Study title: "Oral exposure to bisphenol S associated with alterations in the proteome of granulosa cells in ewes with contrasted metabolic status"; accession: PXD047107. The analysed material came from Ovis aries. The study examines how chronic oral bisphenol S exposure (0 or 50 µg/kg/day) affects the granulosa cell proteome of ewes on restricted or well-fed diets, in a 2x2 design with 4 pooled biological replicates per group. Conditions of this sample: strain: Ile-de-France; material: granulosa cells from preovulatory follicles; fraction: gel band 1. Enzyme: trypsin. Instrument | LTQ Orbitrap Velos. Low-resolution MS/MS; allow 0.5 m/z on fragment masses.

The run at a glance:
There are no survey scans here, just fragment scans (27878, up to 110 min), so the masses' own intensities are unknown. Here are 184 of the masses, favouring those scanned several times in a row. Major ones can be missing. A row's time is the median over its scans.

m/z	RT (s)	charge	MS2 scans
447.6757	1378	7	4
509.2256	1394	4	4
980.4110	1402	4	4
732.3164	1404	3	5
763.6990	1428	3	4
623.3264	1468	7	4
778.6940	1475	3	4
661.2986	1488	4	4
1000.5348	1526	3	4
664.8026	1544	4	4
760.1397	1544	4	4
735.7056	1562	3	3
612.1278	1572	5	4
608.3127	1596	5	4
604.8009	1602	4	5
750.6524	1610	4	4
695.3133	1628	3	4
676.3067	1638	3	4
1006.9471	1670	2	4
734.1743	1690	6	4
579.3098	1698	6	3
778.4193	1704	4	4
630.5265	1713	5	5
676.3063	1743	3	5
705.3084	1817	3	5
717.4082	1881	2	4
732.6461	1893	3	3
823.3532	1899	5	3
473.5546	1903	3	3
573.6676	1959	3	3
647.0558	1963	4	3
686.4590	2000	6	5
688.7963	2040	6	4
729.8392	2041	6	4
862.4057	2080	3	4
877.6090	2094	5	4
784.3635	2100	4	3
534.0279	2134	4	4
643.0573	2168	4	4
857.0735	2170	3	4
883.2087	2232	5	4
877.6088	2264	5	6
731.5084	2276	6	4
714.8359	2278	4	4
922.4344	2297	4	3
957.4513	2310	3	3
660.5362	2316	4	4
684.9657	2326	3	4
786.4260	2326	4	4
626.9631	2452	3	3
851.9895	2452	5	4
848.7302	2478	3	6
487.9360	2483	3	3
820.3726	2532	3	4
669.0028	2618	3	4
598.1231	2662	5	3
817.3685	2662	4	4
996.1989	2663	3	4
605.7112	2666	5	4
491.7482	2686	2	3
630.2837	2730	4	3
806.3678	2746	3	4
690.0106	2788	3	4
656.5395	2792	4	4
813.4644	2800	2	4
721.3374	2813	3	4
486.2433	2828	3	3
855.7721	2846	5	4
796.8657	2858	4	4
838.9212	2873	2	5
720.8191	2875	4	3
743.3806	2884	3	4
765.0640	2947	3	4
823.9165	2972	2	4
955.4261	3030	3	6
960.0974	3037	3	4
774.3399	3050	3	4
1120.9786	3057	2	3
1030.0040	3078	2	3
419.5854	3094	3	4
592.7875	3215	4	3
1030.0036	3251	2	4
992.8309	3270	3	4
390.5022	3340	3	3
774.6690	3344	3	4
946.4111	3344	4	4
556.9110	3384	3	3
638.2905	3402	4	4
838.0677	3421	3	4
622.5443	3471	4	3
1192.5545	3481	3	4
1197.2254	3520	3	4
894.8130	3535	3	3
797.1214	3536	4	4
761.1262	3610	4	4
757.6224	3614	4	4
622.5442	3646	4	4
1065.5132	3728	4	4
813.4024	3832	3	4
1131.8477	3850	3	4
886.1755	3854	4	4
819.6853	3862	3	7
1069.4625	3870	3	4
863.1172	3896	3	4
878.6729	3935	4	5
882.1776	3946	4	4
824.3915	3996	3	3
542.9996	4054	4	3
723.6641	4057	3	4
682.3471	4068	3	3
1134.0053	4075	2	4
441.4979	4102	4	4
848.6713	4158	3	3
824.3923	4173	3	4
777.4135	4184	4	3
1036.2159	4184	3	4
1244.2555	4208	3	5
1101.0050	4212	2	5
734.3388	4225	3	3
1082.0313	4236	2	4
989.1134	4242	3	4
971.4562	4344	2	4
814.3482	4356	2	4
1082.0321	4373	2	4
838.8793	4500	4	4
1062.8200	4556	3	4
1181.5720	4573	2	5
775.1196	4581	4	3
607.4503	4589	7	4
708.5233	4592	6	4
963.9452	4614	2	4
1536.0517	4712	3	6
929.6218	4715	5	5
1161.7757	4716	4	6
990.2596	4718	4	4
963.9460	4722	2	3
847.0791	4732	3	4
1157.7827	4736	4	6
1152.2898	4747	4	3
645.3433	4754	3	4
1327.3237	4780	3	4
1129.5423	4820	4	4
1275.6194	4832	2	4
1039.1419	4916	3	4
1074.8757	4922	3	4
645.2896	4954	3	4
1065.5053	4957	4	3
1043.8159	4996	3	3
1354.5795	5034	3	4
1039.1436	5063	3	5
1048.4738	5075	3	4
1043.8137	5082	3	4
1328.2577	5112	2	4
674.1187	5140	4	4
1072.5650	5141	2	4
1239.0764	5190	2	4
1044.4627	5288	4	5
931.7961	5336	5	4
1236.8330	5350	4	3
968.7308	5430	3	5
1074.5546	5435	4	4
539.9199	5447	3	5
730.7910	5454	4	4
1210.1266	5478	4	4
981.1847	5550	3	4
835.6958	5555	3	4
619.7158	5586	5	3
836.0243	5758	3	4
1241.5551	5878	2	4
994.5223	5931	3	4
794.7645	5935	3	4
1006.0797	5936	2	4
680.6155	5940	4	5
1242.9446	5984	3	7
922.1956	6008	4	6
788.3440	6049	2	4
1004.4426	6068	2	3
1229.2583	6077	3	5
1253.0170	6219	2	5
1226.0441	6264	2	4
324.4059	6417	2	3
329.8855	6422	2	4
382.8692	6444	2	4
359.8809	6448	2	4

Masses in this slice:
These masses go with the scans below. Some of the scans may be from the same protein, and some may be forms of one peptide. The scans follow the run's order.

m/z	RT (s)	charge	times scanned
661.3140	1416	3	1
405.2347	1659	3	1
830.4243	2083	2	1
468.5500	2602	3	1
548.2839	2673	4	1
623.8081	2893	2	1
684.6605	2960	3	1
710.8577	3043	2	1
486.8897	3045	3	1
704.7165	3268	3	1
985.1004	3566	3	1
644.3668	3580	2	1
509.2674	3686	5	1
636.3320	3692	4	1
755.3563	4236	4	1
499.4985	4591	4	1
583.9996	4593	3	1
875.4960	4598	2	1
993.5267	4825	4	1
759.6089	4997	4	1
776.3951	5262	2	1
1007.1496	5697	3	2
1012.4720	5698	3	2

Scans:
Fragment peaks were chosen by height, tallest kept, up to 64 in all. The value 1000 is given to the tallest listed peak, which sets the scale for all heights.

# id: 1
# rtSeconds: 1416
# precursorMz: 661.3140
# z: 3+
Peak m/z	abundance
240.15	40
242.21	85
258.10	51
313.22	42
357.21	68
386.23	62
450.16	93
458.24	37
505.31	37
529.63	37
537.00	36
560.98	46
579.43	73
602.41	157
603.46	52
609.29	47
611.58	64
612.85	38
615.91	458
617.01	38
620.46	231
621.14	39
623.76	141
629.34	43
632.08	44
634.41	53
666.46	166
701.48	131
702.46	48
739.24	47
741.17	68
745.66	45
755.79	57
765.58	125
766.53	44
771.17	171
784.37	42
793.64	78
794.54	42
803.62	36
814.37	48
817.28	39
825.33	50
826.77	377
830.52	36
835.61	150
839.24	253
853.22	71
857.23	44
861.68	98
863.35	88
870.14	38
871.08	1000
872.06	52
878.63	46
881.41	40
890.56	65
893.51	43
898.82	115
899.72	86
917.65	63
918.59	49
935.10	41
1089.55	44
Peak labels: 450.16 y3 +M[Oxidation]QR; 579.43 y4 +E; 666.46 y5 +S; 765.58 y6 +V; 893.51 y7 +K; 771.17 y13^2+; 835.61 y14^2+ +E; 871.08 y15^2+ +A; 935.10 y16^2+ +K; 623.76 y16^3+; 242.21 b2 +LK; 313.22 b3 +A; 701.48 b7; 1089.55 b10 +LC[Carbamidomethyl]D; 826.77 y14-H2O^2+; 766.53 y6 M+1
Potential peptides:
#1 LKAEGSDLC[Carbamidomethyl]DKVSEM[Oxidation]QR (confident)
From: Ribophorin I (RPN1, A0AC11BZ03)

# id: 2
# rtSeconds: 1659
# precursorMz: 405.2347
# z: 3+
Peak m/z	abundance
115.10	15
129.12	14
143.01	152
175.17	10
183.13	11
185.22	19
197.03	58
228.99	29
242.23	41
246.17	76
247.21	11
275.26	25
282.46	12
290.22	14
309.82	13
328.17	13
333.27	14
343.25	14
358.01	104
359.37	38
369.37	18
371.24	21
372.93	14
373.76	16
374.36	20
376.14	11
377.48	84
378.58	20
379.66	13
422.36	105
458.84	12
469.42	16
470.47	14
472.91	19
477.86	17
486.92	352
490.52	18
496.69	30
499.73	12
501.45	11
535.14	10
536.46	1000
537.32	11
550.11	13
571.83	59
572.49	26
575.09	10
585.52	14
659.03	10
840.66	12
Peak labels: 275.26 y3 +AGK; 422.36 y8^2+; 486.92 y9^2+ +E; 536.46 y10^2+ +V; 358.01 y10^3+; 571.83 y11^2+ +A; 143.01 b2 +AA; 242.23 b3 +V; 371.24 b4 +E; 496.69 b10-H2O^2+
Potential peptides:
#1 AAVEAERLVAGK (confident)
From: Ribophorin I (RPN1, A0AC11BZ03)

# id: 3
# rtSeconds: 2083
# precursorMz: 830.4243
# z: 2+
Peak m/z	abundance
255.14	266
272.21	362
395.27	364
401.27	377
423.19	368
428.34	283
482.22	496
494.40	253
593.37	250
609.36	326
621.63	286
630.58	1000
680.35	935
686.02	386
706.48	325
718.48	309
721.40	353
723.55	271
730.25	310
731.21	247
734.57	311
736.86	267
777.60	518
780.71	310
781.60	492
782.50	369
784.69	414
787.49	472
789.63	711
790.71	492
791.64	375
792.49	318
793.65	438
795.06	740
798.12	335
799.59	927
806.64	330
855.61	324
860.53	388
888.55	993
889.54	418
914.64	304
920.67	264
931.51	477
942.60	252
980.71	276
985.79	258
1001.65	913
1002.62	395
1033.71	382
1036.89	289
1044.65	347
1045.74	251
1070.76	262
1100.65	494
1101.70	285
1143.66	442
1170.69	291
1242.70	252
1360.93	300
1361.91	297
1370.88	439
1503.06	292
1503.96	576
Peak labels: 718.48 y8; 855.61 y9 +H; 423.19 b4; 734.57 b7 +VVL; 942.60 b9 +AH; 1070.76 b11 +AG; 494.40 a5; 593.37 a6; 255.14 y2-NH3 or b3-NH3; 272.21 y2 or b3; 428.34 y9^2+ or y4-H2O
Potential peptides:
#1 VTAEVVLAHAGSGSSPR, carrying a sodium ion in place of a proton (+21.982 Da) at an undetermined site (probable)
From: Ribophorin I (RPN1, A0AC11BZ03)

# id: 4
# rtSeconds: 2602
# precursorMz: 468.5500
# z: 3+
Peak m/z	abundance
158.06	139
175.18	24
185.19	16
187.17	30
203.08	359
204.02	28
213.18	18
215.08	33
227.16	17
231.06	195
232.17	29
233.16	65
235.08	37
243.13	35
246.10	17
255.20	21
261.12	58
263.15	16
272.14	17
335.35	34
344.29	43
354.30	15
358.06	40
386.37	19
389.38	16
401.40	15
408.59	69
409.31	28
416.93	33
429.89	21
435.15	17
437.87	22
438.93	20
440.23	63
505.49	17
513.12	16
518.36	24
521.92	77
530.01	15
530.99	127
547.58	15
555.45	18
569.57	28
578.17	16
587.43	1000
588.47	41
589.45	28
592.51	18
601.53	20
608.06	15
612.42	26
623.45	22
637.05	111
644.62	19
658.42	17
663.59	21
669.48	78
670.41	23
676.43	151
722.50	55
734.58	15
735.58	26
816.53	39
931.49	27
Peak labels: 358.06 y3 +QNP; 530.99 y9^2+; 587.43 y10^2+ +I; 231.06 b2 +VM; 344.29 b3 +I; 931.49 b8; 203.08 a2
Potential peptides:
#1 VMIKC[Carbamidomethyl]DPSDQNP (possible)
From: Sorbitol dehydrogenase (SORD, P07846), if the peptide is right

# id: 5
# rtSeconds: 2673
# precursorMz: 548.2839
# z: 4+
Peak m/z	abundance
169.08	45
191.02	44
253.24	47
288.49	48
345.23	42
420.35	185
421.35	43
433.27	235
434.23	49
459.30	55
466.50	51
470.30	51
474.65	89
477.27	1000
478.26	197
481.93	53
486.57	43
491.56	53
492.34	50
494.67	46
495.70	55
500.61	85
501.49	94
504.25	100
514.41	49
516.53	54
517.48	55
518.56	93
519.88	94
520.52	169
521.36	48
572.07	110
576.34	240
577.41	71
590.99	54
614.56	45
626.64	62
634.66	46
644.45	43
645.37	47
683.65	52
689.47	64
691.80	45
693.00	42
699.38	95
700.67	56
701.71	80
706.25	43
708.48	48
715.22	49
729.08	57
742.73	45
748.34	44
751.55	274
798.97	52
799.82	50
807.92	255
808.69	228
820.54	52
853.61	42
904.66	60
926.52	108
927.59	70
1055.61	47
Peak labels: none made
Potential peptides: unidentified

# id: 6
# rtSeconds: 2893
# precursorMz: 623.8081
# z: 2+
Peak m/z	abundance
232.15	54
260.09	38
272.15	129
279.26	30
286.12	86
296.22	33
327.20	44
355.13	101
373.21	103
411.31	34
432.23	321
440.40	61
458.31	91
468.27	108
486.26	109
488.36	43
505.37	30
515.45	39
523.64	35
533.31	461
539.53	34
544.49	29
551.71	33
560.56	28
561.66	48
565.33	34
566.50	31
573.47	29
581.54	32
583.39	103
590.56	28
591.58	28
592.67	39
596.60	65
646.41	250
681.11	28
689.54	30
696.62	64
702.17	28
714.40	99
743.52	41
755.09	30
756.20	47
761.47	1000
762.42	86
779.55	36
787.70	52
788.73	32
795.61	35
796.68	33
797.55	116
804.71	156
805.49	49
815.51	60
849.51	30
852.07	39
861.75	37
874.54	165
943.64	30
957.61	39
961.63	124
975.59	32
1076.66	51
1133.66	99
Peak labels: 272.15 y2 +PR; 432.23 y3 +C[Carbamidomethyl]; 533.31 y4 +T; 646.41 y5 +L; 761.47 y6 +D; 874.54 y7 +I; 961.63 y8 +S; 1076.66 y9 +D; 1133.66 y10 +G; 286.12 b3 +IGD; 373.21 b4 +S; 486.26 b5 +I; 714.40 b7 +DL; 815.51 b8 +T; 975.59 b9 +C[Carbamidomethyl]; 355.13 b4-H2O; 468.27 b5-H2O; 583.39 b6-H2O; 797.55 b8-H2O; 458.31 a5; 762.42 y6 M+1
Potential peptides:
#1 IGDSIDLTC[Carbamidomethyl]PR (confident)
From: Complement component C6 (JEQ12_006893, A0A836CVL3)

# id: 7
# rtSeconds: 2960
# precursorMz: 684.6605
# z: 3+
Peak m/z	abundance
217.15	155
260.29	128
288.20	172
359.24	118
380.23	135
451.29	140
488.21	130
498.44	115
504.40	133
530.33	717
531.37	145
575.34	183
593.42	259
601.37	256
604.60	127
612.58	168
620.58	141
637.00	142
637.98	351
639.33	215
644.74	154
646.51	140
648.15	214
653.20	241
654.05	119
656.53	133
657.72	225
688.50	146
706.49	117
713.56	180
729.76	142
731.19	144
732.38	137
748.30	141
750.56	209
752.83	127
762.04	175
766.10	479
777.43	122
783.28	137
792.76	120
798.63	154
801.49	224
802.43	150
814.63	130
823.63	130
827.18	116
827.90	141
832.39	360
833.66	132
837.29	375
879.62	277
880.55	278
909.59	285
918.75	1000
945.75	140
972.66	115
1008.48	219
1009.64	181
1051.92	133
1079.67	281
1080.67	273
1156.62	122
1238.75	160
Peak labels: 530.33 y4; 601.37 y5 +A; 688.50 y6 +S; 832.39 y8 +GS; 637.98 y11^2+ +WEK; 766.10 y14^2+ +ALA; 837.29 y16^2+ +AA; 918.75 y17^2+ +Y; 217.15 b2 +SE; 380.23 b3 +Y; 451.29 b4 +A; 593.42 b6 +AA; 706.49 b7 +L; 777.43 b8 +A; 639.33 b12^2+; 762.04 b15^2+ +SSA; 575.34 b6-H2O; 801.49 y15^2+ or b16-H2O^2+; 531.37 y4 M+1
Potential peptides:
#1 SEYAAALAWEKGSSAPEER (confident)
From: Complement component C6 (JEQ12_006893, A0A836CVL3)

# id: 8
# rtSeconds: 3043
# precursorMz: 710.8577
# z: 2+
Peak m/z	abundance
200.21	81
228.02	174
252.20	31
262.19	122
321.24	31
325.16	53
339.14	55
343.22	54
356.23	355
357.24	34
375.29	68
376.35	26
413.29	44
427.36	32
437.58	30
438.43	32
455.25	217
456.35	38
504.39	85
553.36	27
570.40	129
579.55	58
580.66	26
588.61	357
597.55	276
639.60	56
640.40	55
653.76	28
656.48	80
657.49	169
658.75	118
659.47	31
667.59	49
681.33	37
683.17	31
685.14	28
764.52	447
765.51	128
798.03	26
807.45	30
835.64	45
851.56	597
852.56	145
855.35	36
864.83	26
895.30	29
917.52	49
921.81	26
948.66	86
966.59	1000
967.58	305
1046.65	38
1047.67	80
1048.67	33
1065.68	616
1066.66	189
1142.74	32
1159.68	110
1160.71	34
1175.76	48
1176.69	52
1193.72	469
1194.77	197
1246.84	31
Peak labels: 262.19 y2 +SR; 375.29 y3 +I; 504.39 y4 +E; 667.59 y5 +Y; 764.52 y6 +P; 851.56 y7 +S; 966.59 y8 +D; 1065.68 y9 +V; 1193.72 y10 +Q; 597.55 y10^2+; 356.23 b3 +NIQ; 455.25 b4 +V; 570.40 b5 +D; 657.49 b6 +S; 917.52 b8 +PY; 1046.65 b9 +E; 1159.68 b10 +I; 1246.84 b11 +S; 1047.67 y9-H2O; 1175.76 y10-H2O; 1176.69 y10-NH3; 588.61 y10-H2O^2+; 438.43 b4-NH3; 553.36 b5-NH3; 1142.74 b10-NH3; 200.21 a2; 427.36 a4; 456.35 b4 M+1; 765.51 y6 M+1; 852.56 y7 M+1; 967.58 y8 M+1; 1066.66 y9 M+1; 1160.71 b10 M+1; 1194.77 y10 M+1
Potential peptides:
#1 NIQVDSPYEISR (confident)
From: Ribophorin I (RPN1, A0AC11BZ03)

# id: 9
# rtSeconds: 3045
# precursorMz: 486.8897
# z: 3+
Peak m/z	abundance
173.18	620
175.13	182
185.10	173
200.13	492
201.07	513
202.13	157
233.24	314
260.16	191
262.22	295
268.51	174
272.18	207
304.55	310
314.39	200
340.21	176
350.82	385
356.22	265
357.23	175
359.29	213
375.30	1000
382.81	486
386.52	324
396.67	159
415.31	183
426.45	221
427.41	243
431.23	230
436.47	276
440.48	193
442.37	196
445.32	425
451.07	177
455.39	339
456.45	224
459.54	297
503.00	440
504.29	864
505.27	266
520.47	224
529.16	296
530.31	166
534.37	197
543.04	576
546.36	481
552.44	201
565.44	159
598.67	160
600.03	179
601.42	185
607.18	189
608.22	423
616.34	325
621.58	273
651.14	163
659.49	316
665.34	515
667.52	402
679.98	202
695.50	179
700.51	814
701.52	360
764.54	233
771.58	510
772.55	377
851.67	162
Relative to scan 8, this peptide measures about 37.95 Da heavier. Recurring here: that scan's b3, b4, y2, y3, y4, y5, y6 and y7. Shifted by that mass, divided by the ion's charge: scan 8's b5 to 608.22, b6 to 695.50, y10^2+ to 616.34.
Peak labels: 175.13 y1 +R; 262.22 y2 +S; 375.30 y3 +I; 504.29 y4 +E; 667.52 y5 +Y; 764.54 y6 +P; 382.81 y6^2+; 851.67 y7 +S; 426.45 y7^2+; 503.00 y8^2+ +D[Cation:Ca]; 552.44 y9^2+ +V; 616.34 y10^2+ +Q; 356.22 b3 +NIQ; 455.39 b4 +V; 608.22 b5 +D[Cation:Ca]; 695.50 b6 +S; 396.67 b7^2+ +P; 543.04 b9^2+ +YE; 200.13 a2; 505.27 y4 M+1
Potential peptides:
#1 NIQVDSPYEISR plus a calcium ion in place of two protons (+37.947 Da), site not determined (probable)
From: Ribophorin I (RPN1, A0AC11BZ03)

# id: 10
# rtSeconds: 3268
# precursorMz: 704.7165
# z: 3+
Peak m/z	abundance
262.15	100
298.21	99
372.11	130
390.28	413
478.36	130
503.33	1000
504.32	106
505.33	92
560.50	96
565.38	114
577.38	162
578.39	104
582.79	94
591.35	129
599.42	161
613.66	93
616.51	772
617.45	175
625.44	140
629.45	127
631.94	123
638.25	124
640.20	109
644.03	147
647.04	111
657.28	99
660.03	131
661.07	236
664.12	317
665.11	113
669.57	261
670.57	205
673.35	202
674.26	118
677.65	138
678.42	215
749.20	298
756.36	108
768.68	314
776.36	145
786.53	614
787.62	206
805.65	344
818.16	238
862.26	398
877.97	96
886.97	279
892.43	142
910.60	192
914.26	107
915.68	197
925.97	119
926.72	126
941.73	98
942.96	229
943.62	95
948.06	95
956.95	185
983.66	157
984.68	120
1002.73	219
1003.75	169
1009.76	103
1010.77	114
Peak labels: 262.15 y2 +SR; 390.28 y3 +Q; 503.33 y4 +L; 616.51 y5 +L; 786.53 y7 +VA; 915.68 y8 +E; 1002.73 y9 +S; 664.12 b12^2+; 749.20 b14^2+ +VA; 805.65 b15^2+ +L; 862.26 b16^2+ +L; 599.42 b11^2+ or y5-NH3; 504.32 y4 M+1; 617.45 y5 M+1; 787.62 y7 M+1; 1003.75 y9 M+1
Potential peptides:
#1 SLETEHKALTSEVALLQSR (confident)
From: Ribophorin I (RPN1, A0AC11BZ03)

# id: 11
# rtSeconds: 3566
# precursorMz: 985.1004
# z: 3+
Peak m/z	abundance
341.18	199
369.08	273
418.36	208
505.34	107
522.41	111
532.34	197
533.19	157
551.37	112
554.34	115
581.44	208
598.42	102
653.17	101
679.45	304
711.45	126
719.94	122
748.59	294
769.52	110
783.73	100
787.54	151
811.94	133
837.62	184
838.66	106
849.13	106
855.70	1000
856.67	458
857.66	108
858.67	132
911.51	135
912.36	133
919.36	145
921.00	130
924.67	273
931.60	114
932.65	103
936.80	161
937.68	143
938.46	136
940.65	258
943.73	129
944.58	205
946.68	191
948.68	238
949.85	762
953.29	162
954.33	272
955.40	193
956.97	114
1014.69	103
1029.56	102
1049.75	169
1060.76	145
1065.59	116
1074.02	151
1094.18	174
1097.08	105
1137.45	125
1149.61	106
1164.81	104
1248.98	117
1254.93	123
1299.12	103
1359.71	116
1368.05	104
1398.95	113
Peak labels: none made
Potential peptides: no reliable match

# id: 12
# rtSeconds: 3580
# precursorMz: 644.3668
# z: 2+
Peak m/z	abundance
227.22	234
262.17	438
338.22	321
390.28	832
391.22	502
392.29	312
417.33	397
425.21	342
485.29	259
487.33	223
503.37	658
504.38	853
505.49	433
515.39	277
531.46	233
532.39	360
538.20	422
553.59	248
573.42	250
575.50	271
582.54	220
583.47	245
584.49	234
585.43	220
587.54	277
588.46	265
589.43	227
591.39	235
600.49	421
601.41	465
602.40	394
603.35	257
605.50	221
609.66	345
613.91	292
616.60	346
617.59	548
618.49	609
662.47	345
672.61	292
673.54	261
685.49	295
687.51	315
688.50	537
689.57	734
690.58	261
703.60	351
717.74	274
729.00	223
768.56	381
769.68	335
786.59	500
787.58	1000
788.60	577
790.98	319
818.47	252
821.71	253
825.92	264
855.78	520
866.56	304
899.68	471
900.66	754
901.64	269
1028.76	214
Compared with scan 10, this peptide measures about 824.41 Da lighter. Shared peaks include scan 10's y2, y3, y4 and y7.
Peak labels: 262.17 y2 +SR; 390.28 y3 +Q; 503.37 y4 +L; 687.51 y6 +AL; 786.59 y7 +V; 601.41 b6; 583.47 b6-H2O; 573.42 a6; 485.29 y4-H2O or b5-NH3
Potential peptides:
#1 ALTSEVALLQSR (likely)
From: Ribophorin I (RPN1, A0AC11BZ03), if the peptide is right

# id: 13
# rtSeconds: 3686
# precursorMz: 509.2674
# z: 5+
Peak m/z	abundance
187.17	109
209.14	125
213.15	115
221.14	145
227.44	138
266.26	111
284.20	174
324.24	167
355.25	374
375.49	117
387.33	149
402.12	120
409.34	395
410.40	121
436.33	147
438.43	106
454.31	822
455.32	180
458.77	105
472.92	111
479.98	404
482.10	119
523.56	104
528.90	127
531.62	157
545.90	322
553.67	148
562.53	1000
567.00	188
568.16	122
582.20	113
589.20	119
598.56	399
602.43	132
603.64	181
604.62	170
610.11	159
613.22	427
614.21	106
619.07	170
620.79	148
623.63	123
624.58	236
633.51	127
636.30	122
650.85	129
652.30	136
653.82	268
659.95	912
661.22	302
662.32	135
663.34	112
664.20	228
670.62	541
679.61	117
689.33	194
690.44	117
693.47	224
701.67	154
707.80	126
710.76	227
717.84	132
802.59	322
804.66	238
Peak labels: 355.25 y3 +AHK; 454.31 y4 +V; 562.53 y10^2+; 613.22 y11^2+ +T; 409.34 y11^3+; 670.62 y12^2+ +D; 545.90 b9^2+; 602.43 b10^2+ +L; 659.95 b11^2+ +D; 436.33 y4-H2O; 284.20 y2 or b3; 455.32 y4 M+1
Potential peptides:
#1 APDELHYTYLDTFGRPVIVAHK (probable)
From: Ribophorin I (RPN1, A0AC11BZ03)

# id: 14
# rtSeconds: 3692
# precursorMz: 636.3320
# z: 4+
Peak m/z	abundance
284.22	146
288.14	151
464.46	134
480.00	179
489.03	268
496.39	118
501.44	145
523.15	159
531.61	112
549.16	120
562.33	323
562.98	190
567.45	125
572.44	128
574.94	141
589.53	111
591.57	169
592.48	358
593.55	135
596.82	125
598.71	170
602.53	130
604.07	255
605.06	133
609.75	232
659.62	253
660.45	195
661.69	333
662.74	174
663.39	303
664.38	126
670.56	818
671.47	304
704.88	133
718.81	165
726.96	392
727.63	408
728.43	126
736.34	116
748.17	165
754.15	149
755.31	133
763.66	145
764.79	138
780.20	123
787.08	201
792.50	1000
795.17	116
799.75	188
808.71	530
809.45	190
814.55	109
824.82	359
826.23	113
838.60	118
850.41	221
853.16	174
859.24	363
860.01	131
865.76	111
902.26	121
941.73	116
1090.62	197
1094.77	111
The same neutral mass as scan 13, at another charge and at about the same time. Shared peaks include that scan's b10^2+, y10^2+ and y12^2+.
Peak labels: 567.45 y5; 763.66 y7 +PV; 489.03 y9^2+ +GR; 562.33 y10^2+ +F; 670.56 y12^2+ +DT; 726.96 y13^2+ +L; 808.71 y14^2+ +Y; 859.24 y15^2+ +T; 792.50 y20^3+; 824.82 y21^3+ +P; 663.39 b6; 826.23 b7 +Y; 464.46 b8^2+ +T; 1090.62 b9 +Y; 602.53 b10^2+ +L; 1094.77 b19^2+; 284.22 y2 or b3; 659.62 b17^3+ or b11^2+; 664.38 b6 M+1
Potential peptides:
#1 APDELHYTYLDTFGRPVIVAHK (confident)
From: Ribophorin I (RPN1, A0AC11BZ03)

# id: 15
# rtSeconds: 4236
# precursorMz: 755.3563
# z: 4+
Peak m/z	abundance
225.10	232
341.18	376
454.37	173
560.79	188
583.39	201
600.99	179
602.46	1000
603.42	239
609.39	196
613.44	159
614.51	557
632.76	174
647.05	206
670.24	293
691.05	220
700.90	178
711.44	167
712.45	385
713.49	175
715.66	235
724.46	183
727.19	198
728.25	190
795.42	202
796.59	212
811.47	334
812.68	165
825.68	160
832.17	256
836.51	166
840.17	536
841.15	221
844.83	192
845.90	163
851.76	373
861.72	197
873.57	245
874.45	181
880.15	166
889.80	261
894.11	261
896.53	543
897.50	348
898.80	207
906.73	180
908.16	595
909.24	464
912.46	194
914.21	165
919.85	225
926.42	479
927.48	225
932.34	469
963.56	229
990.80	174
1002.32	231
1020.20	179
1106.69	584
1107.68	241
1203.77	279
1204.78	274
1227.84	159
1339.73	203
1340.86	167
Peak labels: none made
Potential peptides: unassigned

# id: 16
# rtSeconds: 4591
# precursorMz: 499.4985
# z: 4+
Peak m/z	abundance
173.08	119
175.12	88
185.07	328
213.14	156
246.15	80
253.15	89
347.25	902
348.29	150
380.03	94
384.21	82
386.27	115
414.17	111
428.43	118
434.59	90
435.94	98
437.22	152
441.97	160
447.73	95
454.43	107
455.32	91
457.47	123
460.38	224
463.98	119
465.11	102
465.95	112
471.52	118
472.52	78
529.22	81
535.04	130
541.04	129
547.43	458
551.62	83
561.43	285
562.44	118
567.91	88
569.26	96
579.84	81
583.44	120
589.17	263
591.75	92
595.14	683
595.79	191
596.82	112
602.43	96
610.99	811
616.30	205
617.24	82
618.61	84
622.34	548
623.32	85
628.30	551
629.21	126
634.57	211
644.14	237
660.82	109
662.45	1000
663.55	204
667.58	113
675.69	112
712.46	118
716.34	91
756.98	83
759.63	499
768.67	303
Peak labels: 246.15 y2 +VK; 347.25 y3 +T; 460.38 y4 +L; 547.43 y5 +S; 662.45 y6 +D; 595.14 y15^3+; 628.30 y16^3+ +V; 213.14 b2 +LV; 561.43 b9^2+; 610.99 b10^2+ +V; 667.58 b11^2+ +I; 768.67 b13^2+ +DS; 759.63 b13-H2O^2+; 185.07 a2; 663.55 y6 M+1
Potential peptides:
#1 LVDHVFDEQVIDSLTVK, carrying a calcium ion in place of two protons (+37.947 Da) at an undetermined site (probable)
From: Ribophorin I (RPN1, A0AC11BZ03)

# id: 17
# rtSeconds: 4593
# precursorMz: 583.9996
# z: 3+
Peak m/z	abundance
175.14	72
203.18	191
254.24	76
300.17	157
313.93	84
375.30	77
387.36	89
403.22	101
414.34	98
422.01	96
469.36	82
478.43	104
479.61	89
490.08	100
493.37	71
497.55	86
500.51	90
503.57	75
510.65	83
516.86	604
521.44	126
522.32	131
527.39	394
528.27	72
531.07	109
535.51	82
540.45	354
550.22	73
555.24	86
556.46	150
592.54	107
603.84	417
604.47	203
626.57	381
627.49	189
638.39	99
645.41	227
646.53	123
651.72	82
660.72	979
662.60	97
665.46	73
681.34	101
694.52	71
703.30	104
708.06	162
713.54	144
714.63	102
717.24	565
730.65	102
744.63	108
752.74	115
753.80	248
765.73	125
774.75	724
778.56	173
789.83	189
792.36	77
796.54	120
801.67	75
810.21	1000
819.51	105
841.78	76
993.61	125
Peak labels: 203.18 y2 +AL; 681.34 y6; 796.54 y7 +D; 414.34 b3 +RQE; 527.39 b4 +L; 626.57 b5 +V; 313.93 b5^2+; 713.54 b6 +S; 841.78 b7 +K; 535.51 b9^2+ +ID; 603.84 b10^2+ +H; 660.72 b11^2+ +I; 717.24 b12^2+ +L; 774.75 b13^2+ +D; 516.86 b13^3+; 810.21 b14^2+ +A; 540.45 b14^3+; 300.17 y3-H2O; 708.06 b12-H2O^2+; 765.73 b13-H2O^2+; 528.27 b4 M+1; 627.49 b5 M+1
Potential peptides:
#1 RQELVSKIDHILDAL (confident)
From: Ribophorin I (RPN1, A0AC11BZ03)

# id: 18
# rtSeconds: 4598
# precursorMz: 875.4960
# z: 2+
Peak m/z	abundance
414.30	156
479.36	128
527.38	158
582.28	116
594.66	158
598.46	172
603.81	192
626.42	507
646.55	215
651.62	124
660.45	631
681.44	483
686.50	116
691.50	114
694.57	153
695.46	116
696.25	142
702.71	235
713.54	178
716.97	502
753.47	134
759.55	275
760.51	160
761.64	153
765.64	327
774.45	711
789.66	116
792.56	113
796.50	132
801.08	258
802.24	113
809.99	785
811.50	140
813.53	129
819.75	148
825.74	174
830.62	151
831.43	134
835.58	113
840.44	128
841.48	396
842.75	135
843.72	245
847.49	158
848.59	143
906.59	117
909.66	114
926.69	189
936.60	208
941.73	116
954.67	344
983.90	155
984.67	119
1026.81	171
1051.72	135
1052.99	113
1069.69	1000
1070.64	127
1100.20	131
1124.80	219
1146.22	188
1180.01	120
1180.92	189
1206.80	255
Same neutral mass as scan 17, in a different charge state and at about the same time. The peaks in common include that scan's b6, b7, b11^2+, b12^2+, b13^2+, b14^2+, y6 and y7.
Peak labels: 681.44 y6; 796.50 y7 +D; 909.66 y8 +I; 1124.80 y10 +SK; 414.30 b3 +RQE; 527.38 b4 +L; 626.42 b5 +V; 713.54 b6 +S; 841.48 b7 +K; 954.67 b8 +I; 1069.69 b9 +D; 660.45 b11^2+ +HI; 716.97 b12^2+ +L; 774.45 b13^2+ +D; 809.99 b14^2+ +A; 936.60 b8-H2O; 1051.72 b9-H2O; 598.46 a5; 1206.80 b10 or y11-NH3; 1070.64 b9 M+1
Potential peptides:
#1 RQELVSKIDHILDAL (confident)
From: Ribophorin I (RPN1, A0AC11BZ03)

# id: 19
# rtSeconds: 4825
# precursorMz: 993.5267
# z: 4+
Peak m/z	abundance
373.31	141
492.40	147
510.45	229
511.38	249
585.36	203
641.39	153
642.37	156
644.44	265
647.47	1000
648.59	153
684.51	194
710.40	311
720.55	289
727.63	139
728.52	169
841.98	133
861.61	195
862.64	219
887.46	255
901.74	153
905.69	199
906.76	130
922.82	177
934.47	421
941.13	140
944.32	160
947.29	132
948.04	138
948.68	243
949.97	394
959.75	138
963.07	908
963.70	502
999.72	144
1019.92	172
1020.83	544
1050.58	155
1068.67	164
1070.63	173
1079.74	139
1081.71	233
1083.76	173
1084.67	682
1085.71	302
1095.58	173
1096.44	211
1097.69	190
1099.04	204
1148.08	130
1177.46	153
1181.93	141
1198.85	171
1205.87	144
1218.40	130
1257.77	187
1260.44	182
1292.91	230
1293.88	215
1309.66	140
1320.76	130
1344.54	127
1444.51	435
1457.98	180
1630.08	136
Peak labels: 373.31 y3 +PTR; 510.45 y4 +H; 1020.83 y10; 1320.76 y13 +GNE; 949.97 y18^2+; 999.72 y19^2+ +V; 963.07 y28^3+; 684.51 b6; 1084.67 b9 +DWV; 492.40 y4-H2O; 1260.44 y24^2+ or b23-H2O^2+; 1085.71 b9 M+1
Potential peptides:
#1 LVEVDQDWVPGNVGTSLYVRPVLIGNEPSLGVGHPTR at M+1 (likely)
#2 LVEVDQDWVPGN[Deamidated]VGTSLYVRPVLIGNEPSLGVGHPTR (unlikely)
The 1 Da shift has two readings: isotope or deamidation.
From: Branched-chain-amino-acid aminotransferase, mitochondrial (JEQ12_005522, A0A836A2I9)

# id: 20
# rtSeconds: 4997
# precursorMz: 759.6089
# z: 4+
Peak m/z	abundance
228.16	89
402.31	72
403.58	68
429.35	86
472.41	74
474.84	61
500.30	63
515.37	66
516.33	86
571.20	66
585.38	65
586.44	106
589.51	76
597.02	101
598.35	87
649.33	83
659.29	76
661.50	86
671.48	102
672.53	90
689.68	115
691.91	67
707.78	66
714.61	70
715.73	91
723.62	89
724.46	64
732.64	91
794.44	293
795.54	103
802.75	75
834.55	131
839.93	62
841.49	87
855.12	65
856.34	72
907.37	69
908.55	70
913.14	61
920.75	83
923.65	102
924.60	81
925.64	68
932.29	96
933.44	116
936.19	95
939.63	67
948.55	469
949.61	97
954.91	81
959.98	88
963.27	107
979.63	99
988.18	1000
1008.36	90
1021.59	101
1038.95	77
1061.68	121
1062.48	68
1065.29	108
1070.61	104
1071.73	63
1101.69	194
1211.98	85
Peak labels: none made
Potential peptides: no confident match

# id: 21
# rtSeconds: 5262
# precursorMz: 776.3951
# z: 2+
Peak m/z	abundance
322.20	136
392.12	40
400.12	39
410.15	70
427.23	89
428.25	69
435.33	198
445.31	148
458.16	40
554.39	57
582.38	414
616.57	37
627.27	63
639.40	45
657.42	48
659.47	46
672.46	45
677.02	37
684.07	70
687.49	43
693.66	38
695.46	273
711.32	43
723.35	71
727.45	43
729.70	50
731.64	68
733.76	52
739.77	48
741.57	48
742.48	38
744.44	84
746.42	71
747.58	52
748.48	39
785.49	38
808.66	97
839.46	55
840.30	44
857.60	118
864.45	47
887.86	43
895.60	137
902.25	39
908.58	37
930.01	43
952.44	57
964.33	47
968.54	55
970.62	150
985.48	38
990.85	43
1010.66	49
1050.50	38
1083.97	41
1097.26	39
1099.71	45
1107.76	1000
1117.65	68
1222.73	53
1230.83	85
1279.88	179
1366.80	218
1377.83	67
Peak labels: 322.20 y2 +FR; 435.33 y3 +L; 582.38 y4 +F; 695.46 y5 +L; 808.66 y6 +L; 895.60 y7 +S; 1010.66 y8 +D; 1107.76 y9 +P; 1222.73 y10 +D; 1279.88 y11 +G; 1366.80 y12 +S; 684.07 y12^2+; 445.31 b5; 657.42 b7 +PD; 744.44 b8 +S; 857.60 b9 +L; 970.62 b10 +L; 1117.65 b11 +F; 1230.83 b12 +L; 1377.83 b13 +F; 427.23 b5-H2O; 639.40 b7-H2O; 727.45 b8-NH3; 839.46 b9-H2O; 952.44 b10-H2O; 1099.71 b11-H2O
Potential peptides:
#1 GQSGDPDSLLFLFR (confident)
From: Solute carrier family 3 member 2 (SLC3A2, A0AC11CAZ6)

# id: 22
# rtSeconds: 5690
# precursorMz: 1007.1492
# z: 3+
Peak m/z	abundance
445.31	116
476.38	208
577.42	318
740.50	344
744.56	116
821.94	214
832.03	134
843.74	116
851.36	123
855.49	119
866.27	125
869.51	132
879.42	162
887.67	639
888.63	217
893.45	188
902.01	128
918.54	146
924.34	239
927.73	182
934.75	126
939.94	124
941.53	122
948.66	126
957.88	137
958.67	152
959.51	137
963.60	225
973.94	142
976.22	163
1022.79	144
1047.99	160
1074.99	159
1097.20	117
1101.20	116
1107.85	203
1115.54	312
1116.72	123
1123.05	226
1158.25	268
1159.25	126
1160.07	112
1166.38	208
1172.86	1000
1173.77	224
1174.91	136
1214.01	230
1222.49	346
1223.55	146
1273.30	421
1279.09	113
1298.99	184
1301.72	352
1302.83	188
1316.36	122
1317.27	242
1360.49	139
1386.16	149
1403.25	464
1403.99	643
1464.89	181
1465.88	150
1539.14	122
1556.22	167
Peak labels: 740.50 y6; 887.67 y7 +F; 1115.54 y9 +ID; 1172.86 y10 +G; 1301.72 y11 +E; 1464.89 y12 +Y; 1022.79 y17^2+; 1158.25 y20^2+ +ASI; 1403.25 y25^2+; 869.51 y7-H2O; 476.38 y4 or b5; 577.42 y5 or b6; 1222.49 y21^2+ or b22^2+; 1316.36 y23^2+ or b24^2+; 888.63 y7 M+1; 1116.72 y9 M+1; 1173.77 y10 M+1; 1302.83 y11 M+1; 1465.88 y12 M+1
Potential peptides:
#1 TLSSSTQASIEIDSLYEGIDFYTSITR plus a sodium ion in place of a proton (+21.982 Da), site not determined (probable)
From: CXADR-like membrane protein (JEQ12_006026, A0A835ZSZ7)

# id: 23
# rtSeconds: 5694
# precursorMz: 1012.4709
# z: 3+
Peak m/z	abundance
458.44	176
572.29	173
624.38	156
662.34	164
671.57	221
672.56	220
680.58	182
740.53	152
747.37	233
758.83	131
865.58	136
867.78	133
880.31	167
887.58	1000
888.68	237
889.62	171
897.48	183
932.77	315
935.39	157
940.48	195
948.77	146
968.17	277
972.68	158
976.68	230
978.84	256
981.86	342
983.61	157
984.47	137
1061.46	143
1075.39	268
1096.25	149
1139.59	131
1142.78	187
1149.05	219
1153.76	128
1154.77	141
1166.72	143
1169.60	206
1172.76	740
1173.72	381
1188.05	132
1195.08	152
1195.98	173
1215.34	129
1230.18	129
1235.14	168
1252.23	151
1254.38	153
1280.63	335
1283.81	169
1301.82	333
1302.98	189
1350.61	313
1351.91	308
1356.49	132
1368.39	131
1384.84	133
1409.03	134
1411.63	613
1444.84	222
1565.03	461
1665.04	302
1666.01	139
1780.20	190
Peak labels: 740.53 y6; 887.58 y7 +F; 1172.76 y10 +GID; 1301.82 y11 +E; 1665.04 y14 +SLY; 1411.63 y25^2+; 976.68 b10; 932.77 b17^2+; 1075.39 b20^2+ +GID; 1154.77 y10-H2O; 1283.81 y11-H2O; 458.44 y4-H2O or b5-H2O; 1230.18 y21^2+ or b22^2+; 1280.63 b23^2+ or y22^2+; 888.68 y7 M+1; 1173.72 y10 M+1; 1302.98 y11 M+1; 1666.01 y14 M+1
Potential peptides:
#1 TLSSSTQASIEIDSLYEGIDFYTSITR + a calcium ion in place of two protons (+37.947 Da) (site open) (possible)
From: CXADR-like membrane protein (JEQ12_006026, A0A835ZSZ7), if the peptide is right

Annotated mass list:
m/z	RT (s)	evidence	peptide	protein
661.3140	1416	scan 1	LKAEGSDLC[Carbamidomethyl]DKVSEM[Oxidation]QR	RPN1
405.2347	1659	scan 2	AAVEAERLVAGK	RPN1
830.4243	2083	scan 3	VTAEVVLAHAGSGSSPR with a sodium ion in place of a proton (+21.982 Da) (unlocalised)	RPN1
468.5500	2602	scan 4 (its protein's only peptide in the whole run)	VMIKC[Carbamidomethyl]DPSDQNP (only a guess)	SORD, if the peptide is right (rests on one peptide)
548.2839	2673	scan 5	no label	-
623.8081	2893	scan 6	IGDSIDLTC[Carbamidomethyl]PR	Complement component C6 (A0A836CVL3)
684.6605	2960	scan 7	SEYAAALAWEKGSSAPEER	Complement component C6 (A0A836CVL3)
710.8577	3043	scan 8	NIQVDSPYEISR	RPN1
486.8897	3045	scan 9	NIQVDSPYEISR plus a calcium ion in place of two protons (+37.947 Da), site not determined	RPN1
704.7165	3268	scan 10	SLETEHKALTSEVALLQSR	RPN1
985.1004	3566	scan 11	no label	-
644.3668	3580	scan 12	ALTSEVALLQSR (uncertain)	RPN1, if the peptide is right
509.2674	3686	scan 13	APDELHYTYLDTFGRPVIVAHK	RPN1
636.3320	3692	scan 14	APDELHYTYLDTFGRPVIVAHK	RPN1
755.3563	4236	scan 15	no label	-
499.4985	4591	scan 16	LVDHVFDEQVIDSLTVK with a calcium ion in place of two protons (+37.947 Da) (unlocalised)	RPN1
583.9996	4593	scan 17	RQELVSKIDHILDAL	RPN1
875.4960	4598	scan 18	RQELVSKIDHILDAL	RPN1
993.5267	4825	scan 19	LVEVDQDWVPGNVGTSLYVRPVLIGNEPSLGVGHPTR at M+1 (uncertain)	Branched-chain-amino-acid aminotransferase, mitochondrial (A0A836A2I9)
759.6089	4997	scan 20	no label	-
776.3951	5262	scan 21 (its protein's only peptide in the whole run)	GQSGDPDSLLFLFR	SLC3A2 (rests on one peptide)
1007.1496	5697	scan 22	TLSSSTQASIEIDSLYEGIDFYTSITR + a sodium ion in place of a proton (+21.982 Da) (site open)	CXADR-like membrane protein (A0A835ZSZ7)
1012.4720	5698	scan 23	TLSSSTQASIEIDSLYEGIDFYTSITR plus a calcium ion in place of two protons (+37.947 Da), site not determined (only a guess)	CXADR-like membrane protein (A0A835ZSZ7), if the peptide is right

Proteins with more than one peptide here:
- Scans 1, 2, 3, 8, 9, 10, 13, 14, 16, 17 and 18: 8 peptides of Ribophorin I (RPN1, A0AC11BZ03). These scans cover residues 237-253, 543-559, 568-601, 706-741, 753-764 and 781-795 of its 795 residues. Scan 12 may belong here too.
- Scans 6 and 7: 2 peptides of Complement component C6 (JEQ12_006893, A0A836CVL3). These scans cover residues 482-500 and 757-767 of its 965 residues.